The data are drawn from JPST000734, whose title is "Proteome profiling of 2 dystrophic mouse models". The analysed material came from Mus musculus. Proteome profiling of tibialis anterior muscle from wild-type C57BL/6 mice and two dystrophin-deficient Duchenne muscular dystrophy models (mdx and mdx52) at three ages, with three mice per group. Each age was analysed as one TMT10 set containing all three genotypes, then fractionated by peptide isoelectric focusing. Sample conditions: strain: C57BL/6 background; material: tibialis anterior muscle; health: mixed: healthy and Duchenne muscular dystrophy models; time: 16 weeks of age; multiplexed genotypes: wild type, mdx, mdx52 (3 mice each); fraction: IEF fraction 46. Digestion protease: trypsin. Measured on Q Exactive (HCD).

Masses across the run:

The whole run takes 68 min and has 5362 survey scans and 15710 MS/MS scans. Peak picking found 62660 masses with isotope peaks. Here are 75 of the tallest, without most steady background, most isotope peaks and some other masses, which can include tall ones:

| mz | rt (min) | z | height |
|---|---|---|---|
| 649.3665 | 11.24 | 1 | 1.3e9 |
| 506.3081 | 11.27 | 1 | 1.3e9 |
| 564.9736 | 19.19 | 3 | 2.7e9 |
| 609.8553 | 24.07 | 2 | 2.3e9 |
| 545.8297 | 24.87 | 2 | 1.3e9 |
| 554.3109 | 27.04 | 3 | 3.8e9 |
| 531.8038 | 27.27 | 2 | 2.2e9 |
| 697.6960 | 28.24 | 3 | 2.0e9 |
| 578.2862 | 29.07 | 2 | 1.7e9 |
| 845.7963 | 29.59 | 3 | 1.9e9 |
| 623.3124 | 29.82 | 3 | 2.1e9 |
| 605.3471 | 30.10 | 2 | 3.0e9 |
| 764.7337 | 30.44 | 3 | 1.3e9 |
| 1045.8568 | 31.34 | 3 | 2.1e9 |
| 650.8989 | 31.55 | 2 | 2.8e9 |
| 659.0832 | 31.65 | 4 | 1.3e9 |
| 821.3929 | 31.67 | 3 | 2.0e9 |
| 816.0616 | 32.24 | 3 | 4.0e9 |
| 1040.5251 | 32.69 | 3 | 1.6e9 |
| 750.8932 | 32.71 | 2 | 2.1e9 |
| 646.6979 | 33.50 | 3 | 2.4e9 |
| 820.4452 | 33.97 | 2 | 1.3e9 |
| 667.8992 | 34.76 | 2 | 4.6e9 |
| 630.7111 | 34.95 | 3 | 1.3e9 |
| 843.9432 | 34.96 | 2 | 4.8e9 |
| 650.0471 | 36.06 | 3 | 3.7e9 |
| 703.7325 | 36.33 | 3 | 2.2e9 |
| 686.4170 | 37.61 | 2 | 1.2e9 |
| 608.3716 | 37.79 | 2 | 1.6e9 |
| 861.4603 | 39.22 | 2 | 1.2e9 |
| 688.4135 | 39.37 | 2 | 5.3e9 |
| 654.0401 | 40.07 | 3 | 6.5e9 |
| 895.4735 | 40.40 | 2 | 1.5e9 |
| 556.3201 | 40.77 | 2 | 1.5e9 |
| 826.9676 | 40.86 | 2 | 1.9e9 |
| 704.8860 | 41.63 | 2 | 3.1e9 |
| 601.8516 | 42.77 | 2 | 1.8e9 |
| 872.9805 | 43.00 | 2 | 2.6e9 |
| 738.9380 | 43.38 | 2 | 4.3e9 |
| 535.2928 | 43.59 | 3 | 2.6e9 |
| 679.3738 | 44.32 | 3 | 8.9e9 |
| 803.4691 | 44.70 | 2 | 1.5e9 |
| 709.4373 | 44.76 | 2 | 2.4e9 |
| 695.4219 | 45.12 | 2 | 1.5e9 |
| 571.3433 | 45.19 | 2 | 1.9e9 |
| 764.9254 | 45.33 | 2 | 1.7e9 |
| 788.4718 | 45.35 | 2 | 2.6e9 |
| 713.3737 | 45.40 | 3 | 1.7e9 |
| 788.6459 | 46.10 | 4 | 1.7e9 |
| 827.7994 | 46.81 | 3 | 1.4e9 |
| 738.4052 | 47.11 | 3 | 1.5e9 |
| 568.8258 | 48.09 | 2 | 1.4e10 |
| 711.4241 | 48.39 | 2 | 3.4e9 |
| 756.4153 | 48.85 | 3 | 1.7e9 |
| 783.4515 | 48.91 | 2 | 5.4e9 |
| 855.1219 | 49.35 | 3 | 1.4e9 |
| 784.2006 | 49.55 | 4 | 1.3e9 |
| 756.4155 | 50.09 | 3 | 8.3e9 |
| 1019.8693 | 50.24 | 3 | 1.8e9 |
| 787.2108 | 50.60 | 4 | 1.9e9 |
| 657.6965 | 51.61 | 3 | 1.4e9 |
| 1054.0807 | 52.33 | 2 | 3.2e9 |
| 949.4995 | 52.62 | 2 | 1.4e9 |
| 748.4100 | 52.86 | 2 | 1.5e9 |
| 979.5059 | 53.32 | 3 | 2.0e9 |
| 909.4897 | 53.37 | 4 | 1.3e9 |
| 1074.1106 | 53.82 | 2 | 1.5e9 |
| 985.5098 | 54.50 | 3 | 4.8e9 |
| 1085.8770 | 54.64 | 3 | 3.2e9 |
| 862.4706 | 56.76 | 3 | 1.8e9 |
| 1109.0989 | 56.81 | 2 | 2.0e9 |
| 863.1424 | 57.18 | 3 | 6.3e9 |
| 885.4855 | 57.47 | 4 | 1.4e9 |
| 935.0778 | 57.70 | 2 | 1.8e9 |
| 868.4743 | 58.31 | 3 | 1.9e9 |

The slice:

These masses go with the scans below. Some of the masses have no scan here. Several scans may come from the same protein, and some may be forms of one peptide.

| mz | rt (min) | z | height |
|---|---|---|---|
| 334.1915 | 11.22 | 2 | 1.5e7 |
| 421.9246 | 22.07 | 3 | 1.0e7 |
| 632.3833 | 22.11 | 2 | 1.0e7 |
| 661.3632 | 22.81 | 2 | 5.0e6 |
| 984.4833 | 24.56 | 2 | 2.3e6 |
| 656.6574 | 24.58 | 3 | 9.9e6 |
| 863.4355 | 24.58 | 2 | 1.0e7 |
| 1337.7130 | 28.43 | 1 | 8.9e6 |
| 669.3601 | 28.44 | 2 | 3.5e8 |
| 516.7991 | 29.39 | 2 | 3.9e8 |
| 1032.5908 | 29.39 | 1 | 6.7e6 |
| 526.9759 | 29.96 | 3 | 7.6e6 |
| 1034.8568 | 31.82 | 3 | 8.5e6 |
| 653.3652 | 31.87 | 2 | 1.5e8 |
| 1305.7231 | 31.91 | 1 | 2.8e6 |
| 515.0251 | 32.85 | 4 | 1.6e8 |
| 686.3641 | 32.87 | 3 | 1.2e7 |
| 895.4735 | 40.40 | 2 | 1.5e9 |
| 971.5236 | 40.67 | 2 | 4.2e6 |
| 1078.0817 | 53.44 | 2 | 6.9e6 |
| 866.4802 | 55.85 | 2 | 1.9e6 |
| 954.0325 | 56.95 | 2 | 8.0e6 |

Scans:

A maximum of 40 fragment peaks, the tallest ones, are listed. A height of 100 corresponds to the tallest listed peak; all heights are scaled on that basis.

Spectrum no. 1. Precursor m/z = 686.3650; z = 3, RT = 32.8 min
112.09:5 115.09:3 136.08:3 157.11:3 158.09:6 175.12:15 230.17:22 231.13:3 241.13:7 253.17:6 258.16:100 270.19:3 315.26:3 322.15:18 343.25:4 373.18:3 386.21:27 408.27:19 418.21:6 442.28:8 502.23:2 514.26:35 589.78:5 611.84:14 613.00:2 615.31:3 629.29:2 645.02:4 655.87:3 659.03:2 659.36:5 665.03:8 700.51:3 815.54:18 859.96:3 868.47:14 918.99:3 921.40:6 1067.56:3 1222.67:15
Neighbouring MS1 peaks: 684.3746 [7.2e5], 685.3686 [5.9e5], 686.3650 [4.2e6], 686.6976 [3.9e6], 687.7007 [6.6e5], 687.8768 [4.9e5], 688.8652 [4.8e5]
Best hit: [+229.1629]-LK[+229.1629]DYEDLREDM[+15.9949]R, 99%
Ion assignments:
258.16: y2-64
514.26: int. EDLR
386.21: y6-64^2+
230.17: intact tag
408.27: b3^2+
322.15: y2
815.54: b3
1222.67: b6
175.12: y1
868.47: b10^2+
611.84: b6^2+
665.03: prec-64^3+
158.09: y1-17
418.21: y6^2+
112.09: immonium R-17
343.25: b1
157.11: y1-18
315.26: a1
700.51: b2
859.96: b10-17^2+
373.18: y3-64
136.08: immonium Y
502.23: y4-64

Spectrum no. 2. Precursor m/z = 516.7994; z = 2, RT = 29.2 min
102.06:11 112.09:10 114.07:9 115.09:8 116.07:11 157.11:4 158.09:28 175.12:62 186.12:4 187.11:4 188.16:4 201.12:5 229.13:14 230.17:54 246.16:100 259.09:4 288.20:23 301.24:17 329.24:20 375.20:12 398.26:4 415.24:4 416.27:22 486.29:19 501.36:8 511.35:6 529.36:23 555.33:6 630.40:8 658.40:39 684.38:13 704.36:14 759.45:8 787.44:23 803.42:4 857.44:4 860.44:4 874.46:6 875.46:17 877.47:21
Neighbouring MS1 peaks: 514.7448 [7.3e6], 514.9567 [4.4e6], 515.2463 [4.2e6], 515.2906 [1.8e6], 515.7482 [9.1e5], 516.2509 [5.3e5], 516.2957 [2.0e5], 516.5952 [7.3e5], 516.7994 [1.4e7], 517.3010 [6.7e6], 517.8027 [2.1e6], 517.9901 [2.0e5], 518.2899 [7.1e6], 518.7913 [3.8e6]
Best hit: [+229.1629]-VSLEEAR, 99%
Ion assignments:
246.16: y2
175.12: y1
230.17: intact tag
658.40: b4
158.09: y1-17
787.44: b5
529.36: b3
416.27: b2
329.24: b1
301.24: a1
229.13: y2-17
704.36: y6
375.20: y3
102.06: immonium E
112.09: immonium R-17
630.40: a4
759.45: a5
501.36: a3
511.35: b3-18
201.12: int. SL
157.11: y1-18
259.09: int. EE
398.26: b2-18

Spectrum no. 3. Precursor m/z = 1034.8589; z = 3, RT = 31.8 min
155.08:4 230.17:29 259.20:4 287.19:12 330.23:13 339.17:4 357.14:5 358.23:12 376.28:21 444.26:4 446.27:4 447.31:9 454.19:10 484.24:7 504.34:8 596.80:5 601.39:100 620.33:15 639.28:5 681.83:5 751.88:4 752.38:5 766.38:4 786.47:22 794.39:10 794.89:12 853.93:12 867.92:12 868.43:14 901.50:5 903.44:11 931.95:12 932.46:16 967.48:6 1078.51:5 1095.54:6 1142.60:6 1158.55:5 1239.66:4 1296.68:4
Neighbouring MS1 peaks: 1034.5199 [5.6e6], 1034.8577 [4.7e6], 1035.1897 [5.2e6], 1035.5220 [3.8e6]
Best hit: [+229.1629]-MGLERMGAN[+0.9840]SLERMGPAMGPALGAGIER, 35%; [+229.1629]-MGLERMGANSLERMGPAMGPALGAGIER as its M+1 isotope, 25%; something unlisted, 40%
Ion assignments, assuming the first:
230.17: intact tag
932.46: b15^2+
620.33: y13^2+
1142.60: y12
1296.68: y14
1239.66: y13

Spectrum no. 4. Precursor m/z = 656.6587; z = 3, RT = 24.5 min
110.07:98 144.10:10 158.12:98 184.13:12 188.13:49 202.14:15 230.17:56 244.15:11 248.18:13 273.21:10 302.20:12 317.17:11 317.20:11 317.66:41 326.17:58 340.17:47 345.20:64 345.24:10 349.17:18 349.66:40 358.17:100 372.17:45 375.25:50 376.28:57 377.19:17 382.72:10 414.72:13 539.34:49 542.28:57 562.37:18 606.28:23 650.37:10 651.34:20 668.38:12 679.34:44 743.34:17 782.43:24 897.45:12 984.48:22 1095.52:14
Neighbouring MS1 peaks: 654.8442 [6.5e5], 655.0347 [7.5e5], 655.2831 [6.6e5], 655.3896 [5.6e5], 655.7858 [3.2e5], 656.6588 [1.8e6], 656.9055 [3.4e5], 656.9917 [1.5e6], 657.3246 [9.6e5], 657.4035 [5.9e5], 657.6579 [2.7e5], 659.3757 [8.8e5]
Best hit: [+229.1629]-N[+0.9840]M[+15.9949]NHIQSDNEYK[+229.1629], 95%
Ion assignments:
110.07: immonium H
345.20: b1
542.28: b3-64
376.28: y1
230.17: intact tag
539.34: y2
372.17: b4^2+
679.34: b4-64
782.43: y4
606.28: b3
984.48: b6
743.34: b4
1095.52: y7-17
897.45: y5
668.38: y3
317.20: a1
650.37: y3-18

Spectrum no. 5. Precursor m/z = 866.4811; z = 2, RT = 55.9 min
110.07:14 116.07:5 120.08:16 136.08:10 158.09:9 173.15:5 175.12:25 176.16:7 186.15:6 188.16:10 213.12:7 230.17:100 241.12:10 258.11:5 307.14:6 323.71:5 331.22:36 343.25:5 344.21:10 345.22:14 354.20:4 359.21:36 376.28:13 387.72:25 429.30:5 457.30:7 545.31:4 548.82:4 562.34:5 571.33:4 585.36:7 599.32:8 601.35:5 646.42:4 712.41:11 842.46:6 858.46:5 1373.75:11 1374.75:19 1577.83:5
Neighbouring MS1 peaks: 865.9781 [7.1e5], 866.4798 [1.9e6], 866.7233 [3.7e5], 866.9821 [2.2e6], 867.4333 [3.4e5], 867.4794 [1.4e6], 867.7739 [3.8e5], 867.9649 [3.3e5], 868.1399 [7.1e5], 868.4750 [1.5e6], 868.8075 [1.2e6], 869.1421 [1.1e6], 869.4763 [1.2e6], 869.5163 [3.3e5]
Best hit: [+229.1629]-EPE[+14.0157]LFQTVAEGLR, 90%
Ion assignments:
230.17: intact tag
331.22: a1
359.21: b1
175.12: y1
1374.75: y12 13C
120.08: immonium F
345.22: y3
1373.75: y12
712.41: b4
158.09: y1-17
599.32: b3
258.11: int. AEG
354.20: int. PE[+14.0157]L
545.31: y5
571.33: a3

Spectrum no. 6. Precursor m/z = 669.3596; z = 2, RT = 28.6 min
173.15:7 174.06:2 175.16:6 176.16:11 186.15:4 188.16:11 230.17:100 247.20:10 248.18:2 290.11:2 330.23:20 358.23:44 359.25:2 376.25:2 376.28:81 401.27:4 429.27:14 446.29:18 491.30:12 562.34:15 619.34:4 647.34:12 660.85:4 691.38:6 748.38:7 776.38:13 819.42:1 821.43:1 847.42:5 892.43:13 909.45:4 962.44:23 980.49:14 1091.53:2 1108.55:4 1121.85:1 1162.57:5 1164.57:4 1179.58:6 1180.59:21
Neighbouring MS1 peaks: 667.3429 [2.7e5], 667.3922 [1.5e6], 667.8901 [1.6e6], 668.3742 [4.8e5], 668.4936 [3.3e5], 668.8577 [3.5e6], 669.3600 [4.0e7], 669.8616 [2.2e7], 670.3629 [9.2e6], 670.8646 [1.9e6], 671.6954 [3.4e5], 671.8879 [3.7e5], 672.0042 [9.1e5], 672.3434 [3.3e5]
Best hit: [+229.1629]-QAW[+31.9898]EADK[+229.1629], 90%
Ion assignments:
230.17: intact tag
376.28: y1
358.23: b1
962.44: b6
330.23: a1
562.34: y3
429.27: b2
980.49: y6
892.43: y5-17
776.38: b4
491.30: y2
647.34: b3
748.38: a4
691.38: y4
847.42: b5
619.34: a3
401.27: a2
909.45: y5
660.85: prec-17^2+
290.11: int. AW[+31.9898]
359.25: y1-17
819.42: a5

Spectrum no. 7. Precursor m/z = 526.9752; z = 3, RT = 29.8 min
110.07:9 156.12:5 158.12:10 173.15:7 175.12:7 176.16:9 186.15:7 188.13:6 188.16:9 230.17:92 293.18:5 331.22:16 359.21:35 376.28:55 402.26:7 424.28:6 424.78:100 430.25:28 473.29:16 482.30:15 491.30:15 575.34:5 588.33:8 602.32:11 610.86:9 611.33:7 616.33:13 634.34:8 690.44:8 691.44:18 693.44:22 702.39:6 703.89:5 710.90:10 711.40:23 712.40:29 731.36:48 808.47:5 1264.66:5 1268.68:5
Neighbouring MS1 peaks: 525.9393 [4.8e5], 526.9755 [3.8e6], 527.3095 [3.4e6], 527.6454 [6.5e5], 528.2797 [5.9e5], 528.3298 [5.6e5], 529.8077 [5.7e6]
Best hit: [+229.1629]-EAWDK[+229.1629]DK[+229.1629], 99%
Ion assignments:
424.78: y3^2+
230.17: intact tag
376.28: y1
731.36: b4
359.21: b1
430.25: b2
473.29: y2-18
331.22: a1
482.30: y4^2+
491.30: y2
616.33: b3
602.32: b6^2+
610.86: y6^2+
588.33: a3
402.26: a2
575.34: y5^2+

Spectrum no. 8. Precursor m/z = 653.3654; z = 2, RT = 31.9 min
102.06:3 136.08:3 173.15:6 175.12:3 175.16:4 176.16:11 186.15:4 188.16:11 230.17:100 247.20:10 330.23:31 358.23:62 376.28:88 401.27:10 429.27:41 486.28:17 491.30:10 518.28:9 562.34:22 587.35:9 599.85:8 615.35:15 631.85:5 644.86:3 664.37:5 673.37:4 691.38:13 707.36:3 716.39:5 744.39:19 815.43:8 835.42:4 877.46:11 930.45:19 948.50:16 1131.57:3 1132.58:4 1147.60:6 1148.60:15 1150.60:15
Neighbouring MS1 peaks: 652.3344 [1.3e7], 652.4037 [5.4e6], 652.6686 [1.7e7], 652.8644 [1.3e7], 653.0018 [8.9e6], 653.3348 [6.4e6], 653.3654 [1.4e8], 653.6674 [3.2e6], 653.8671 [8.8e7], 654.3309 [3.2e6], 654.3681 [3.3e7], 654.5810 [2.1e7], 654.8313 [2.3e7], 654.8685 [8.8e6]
Relative to scan 6, the neutral mass is about 31.99 Da lighter. Shared peaks include scan 6's b1, b2, y1, y2, y3 and y4. Shifted by that mass: scan 6's b3 to 615.35, b4 to 744.39, b5 to 815.43, b6 to 930.45, y5 to 877.46.
Best hit: [+229.1629]-QAWEADK[+229.1629], 99%
Ion assignments:
230.17: intact tag
376.28: y1
358.23: b1
429.27: b2
330.23: a1
562.34: y3
930.45: b6
744.39: b4
948.50: y6
615.35: b3
691.38: y4
877.46: y5
401.27: a2
491.30: y2
587.35: a3
815.43: b5
716.39: a4
673.37: y4-18
102.06: immonium E
644.86: prec-17^2+

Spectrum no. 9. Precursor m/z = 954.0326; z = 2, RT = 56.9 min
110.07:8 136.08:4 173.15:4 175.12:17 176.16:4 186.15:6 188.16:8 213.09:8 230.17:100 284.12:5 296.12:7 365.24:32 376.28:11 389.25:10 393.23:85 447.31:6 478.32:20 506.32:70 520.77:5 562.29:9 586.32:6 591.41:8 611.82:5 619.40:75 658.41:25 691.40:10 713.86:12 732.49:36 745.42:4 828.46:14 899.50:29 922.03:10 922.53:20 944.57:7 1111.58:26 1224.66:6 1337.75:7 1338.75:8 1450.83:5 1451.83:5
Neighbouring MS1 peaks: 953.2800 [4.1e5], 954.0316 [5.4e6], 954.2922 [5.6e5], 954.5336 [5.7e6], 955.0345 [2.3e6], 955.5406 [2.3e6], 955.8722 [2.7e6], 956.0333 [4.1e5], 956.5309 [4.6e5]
Best hit: [+229.1629]-YILLPDAM[+15.9949]NIELTR, 99%
Ion assignments:
230.17: intact tag
393.23: b1
619.40: b3
506.32: b2
732.49: b4
365.24: a1
899.50: y8-64
1111.58: y10-64
478.32: a2
922.53: prec-64^2+ 13C
175.12: y1
828.46: y7-64
389.25: y3
922.03: prec-64^2+
213.09: int. PD
1338.75: y12-64 13C
591.41: a3
944.57: b6
1337.75: y12-64
1224.66: y11-64
1451.83: y13-64 13C
1450.83: y13-64
284.12: int. PDA
745.42: y6
136.08: immonium Y

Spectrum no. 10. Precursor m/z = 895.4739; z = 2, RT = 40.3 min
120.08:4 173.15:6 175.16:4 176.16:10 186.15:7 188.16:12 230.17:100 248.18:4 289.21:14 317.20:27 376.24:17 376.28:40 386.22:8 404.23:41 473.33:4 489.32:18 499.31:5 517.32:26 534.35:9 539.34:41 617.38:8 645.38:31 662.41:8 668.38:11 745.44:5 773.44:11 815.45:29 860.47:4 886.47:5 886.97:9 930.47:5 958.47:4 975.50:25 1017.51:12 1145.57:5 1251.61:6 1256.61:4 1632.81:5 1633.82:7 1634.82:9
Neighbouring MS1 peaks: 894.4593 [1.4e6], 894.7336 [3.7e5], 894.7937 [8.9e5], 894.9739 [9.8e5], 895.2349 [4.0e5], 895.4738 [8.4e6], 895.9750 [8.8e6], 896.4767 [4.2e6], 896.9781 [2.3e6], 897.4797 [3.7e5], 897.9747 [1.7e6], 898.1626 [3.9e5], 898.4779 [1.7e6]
Best hit: [+229.1629]-SSLQQSDFEYK[+229.1629], 99%
Ion assignments:
230.17: intact tag
404.23: b2
539.34: y2
376.28: y1
645.38: b4
815.45: y4
317.20: b1
517.32: b3
975.50: b7
489.32: a3
376.24: a2
289.21: a1
1017.51: y6
773.44: b5
668.38: y3
886.97: prec-17^2+
386.22: b2-18
617.38: a4
1251.61: b9
930.47: y5
886.47: prec-18^2+
1145.57: y7
499.31: b3-18
745.44: a5
1256.61: y8-17
120.08: immonium F
958.47: b7-17
860.47: b6

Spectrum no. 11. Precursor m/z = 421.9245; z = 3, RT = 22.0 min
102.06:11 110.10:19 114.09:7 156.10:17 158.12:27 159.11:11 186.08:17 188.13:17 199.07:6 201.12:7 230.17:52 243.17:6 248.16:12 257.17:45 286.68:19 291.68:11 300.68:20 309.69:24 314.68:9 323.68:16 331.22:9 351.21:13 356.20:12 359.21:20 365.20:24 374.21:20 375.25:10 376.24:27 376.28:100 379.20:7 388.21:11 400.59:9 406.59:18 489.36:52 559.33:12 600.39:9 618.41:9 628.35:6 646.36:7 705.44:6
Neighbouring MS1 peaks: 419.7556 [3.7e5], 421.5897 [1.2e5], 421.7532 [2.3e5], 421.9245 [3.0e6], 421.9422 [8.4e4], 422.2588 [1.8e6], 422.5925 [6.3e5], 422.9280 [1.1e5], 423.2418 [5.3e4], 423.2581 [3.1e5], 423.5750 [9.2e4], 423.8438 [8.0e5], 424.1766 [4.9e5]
Best hit: [+229.1629]-LSESELK[+229.1629], 95%
Ion assignments:
376.28: y1
230.17: intact tag
489.36: y2
559.33: b3
102.06: immonium E
600.39: y3-18
618.41: y3
646.36: b4
628.35: b4-18
705.44: y4

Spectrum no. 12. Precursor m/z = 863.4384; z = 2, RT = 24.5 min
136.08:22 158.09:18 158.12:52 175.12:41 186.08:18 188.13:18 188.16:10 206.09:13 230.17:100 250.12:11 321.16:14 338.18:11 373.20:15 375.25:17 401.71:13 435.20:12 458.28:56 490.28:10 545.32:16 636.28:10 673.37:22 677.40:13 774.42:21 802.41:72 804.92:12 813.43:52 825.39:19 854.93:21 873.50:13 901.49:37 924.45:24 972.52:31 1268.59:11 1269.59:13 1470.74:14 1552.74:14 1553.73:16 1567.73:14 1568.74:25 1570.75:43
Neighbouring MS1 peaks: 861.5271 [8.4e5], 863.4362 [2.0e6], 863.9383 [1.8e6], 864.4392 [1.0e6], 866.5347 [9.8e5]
Best hit: [+229.1629]-K[+100.0160]SQEVATNSNYR, 90%
Ion assignments:
230.17: intact tag
802.41: b4
458.28: b1
175.12: y1
901.49: b5
972.52: b6
924.45: y8
673.37: b3
136.08: immonium Y
854.93: prec-17^2+
774.42: a4
825.39: y7
158.09: y1-17
545.32: b2
321.16: y2-17
1269.59: y11 13C
873.50: a5
435.20: y3-17
1268.59: y11
338.18: y2
636.28: y5-17

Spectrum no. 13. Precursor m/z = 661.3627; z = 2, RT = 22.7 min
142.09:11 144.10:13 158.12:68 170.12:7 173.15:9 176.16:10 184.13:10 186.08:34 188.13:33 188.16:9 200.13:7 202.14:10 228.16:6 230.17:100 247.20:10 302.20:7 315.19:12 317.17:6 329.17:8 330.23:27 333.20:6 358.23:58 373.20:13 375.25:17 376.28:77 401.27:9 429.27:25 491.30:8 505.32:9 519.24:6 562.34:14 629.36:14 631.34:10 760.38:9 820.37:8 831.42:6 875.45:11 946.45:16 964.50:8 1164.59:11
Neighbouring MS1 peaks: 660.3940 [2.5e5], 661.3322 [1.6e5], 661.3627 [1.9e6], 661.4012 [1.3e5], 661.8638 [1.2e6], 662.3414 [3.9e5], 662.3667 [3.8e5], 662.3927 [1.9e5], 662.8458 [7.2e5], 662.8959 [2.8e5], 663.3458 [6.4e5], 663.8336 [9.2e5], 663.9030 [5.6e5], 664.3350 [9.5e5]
Compared with scan 8, this peptide measures about 15.99 Da heavier. The peaks in common include that scan's b1, b2, y1, y2 and y3. Shifted by that mass: scan 8's b3 to 631.34, b4 to 760.38, b5 to 831.42, b6 to 946.45, y6 to 964.50.
Best hit: [+229.1629]-QAW[+15.9949]EADK[+229.1629], 90%
Ion assignments:
230.17: intact tag
376.28: y1
358.23: b1
330.23: a1
429.27: b2
946.45: b6
562.34: y3
875.45: y5-18
631.34: b3
760.38: b4
401.27: a2
964.50: y6
491.30: y2
831.42: b5

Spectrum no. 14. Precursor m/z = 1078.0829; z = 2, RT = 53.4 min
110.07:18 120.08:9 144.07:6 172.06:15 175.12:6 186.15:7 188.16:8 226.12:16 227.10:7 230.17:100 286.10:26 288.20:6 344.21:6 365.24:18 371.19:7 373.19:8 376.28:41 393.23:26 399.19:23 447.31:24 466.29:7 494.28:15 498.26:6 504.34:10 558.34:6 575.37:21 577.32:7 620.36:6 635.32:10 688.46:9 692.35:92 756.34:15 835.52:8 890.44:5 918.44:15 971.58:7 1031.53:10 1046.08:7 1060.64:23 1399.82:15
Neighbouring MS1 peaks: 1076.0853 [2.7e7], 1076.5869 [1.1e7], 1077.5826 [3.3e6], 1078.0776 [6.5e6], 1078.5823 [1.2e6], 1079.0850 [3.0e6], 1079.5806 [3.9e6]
Best hit: [+229.1629]-YTM[+15.9949]DPELPQFIQAK[+229.1629], 99%
Ion assignments:
230.17: intact tag
692.35: b4-64
376.28: y1
393.23: b1
447.31: y2
1060.64: y7
575.37: y3
365.24: a1
1399.82: y10
918.44: b6-64
494.28: b2
756.34: b4
1031.53: b7-64
688.46: y4
120.08: immonium F
373.19: int. PQF
835.52: y5
577.32: b3-64
1046.08: prec-64^2+
466.29: a2
558.34: y3-17

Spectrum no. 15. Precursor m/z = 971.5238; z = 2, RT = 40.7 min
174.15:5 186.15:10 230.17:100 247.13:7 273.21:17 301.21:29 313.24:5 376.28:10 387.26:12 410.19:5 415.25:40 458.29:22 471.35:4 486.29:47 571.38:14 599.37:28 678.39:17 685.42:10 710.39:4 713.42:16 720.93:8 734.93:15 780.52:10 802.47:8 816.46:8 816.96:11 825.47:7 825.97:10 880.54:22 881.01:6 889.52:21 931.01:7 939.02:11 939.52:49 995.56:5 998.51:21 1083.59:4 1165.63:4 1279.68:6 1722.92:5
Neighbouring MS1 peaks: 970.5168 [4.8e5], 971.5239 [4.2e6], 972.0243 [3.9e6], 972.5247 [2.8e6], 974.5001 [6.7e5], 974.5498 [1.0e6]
Best hit: [+229.1629]-ANAINM[+15.9949]SDK[+100.0160]LYK[+229.1629], 90%
Ion assignments:
230.17: intact tag
939.52: prec-64^2+
486.29: b3
415.25: b2
301.21: b1
599.37: b4
458.29: a3
880.54: y4
998.51: b8-64
273.21: a1
713.42: b5
571.38: a4
387.26: a2
685.42: a5
376.28: y1
1279.68: y8-64
995.56: y5
1165.63: y7-64

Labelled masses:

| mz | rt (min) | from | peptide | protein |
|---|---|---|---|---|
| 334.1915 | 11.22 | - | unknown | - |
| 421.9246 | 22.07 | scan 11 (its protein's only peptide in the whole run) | [+229.1629]-LSESELK[+229.1629] | Tmod3 (rests on one peptide) |
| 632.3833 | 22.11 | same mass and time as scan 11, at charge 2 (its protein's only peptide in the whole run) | [+229.1629]-LSESELK[+229.1629] | Tmod3 (rests on one peptide) |
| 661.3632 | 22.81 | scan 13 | [+229.1629]-QAW[+15.9949]EADK[+229.1629] | Neb |
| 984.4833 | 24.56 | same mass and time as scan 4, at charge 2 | [+229.1629]-N[+0.9840]M[+15.9949]NHIQSDNEYK[+229.1629] | Neb |
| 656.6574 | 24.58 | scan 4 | [+229.1629]-N[+0.9840]M[+15.9949]NHIQSDNEYK[+229.1629] | Neb |
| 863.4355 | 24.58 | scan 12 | [+229.1629]-K[+100.0160]SQEVATNSNYR | Neb |
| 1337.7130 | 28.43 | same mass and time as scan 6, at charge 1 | [+229.1629]-QAW[+31.9898]EADK[+229.1629] | Neb |
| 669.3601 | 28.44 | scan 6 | [+229.1629]-QAW[+31.9898]EADK[+229.1629] | Neb |
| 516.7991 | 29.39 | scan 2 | [+229.1629]-VSLEEAR | Neb |
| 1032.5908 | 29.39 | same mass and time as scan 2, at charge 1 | [+229.1629]-VSLEEAR | Neb |
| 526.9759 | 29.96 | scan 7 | [+229.1629]-EAWDK[+229.1629]DK[+229.1629] | Neb |
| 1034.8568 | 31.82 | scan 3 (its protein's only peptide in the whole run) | [+229.1629]-MGLERMGAN[+0.9840]SLERMGPAMGPALGAGIER (only a guess) | Hnrnpm, if the peptide is right (rests on one peptide) |
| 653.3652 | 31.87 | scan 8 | [+229.1629]-QAWEADK[+229.1629] | Neb |
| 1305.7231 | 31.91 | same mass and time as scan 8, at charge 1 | [+229.1629]-QAWEADK[+229.1629] | Neb |
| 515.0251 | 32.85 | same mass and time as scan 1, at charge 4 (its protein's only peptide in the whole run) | [+229.1629]-LK[+229.1629]DYEDLREDM[+15.9949]R | Lamc1 (rests on one peptide) |
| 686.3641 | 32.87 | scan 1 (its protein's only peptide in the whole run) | [+229.1629]-LK[+229.1629]DYEDLREDM[+15.9949]R | Lamc1 (rests on one peptide) |
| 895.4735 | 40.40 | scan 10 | [+229.1629]-SSLQQSDFEYK[+229.1629] | Neb |
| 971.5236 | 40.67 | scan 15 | [+229.1629]-ANAINM[+15.9949]SDK[+100.0160]LYK[+229.1629] | Neb |
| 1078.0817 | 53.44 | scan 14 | [+229.1629]-YTM[+15.9949]DPELPQFIQAK[+229.1629] | Neb |
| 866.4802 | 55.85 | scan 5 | [+229.1629]-EPE[+14.0157]LFQTVAEGLR | Ehd1 |
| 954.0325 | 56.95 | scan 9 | [+229.1629]-YILLPDAM[+15.9949]NIELTR | Neb |

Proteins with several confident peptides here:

- Scans 2, 4, 6, 7, 8, 9, 10, 12, 13, 14 and 15: 9 peptides of Nebulin (Neb, A0A571BF58). These scans cover residues 1511-1524, 1634-1645, 1990-1996, 2013-2024, 2139-2164, 2477-2483, 3727-3733 and 6332-6342 of its 7523 residues.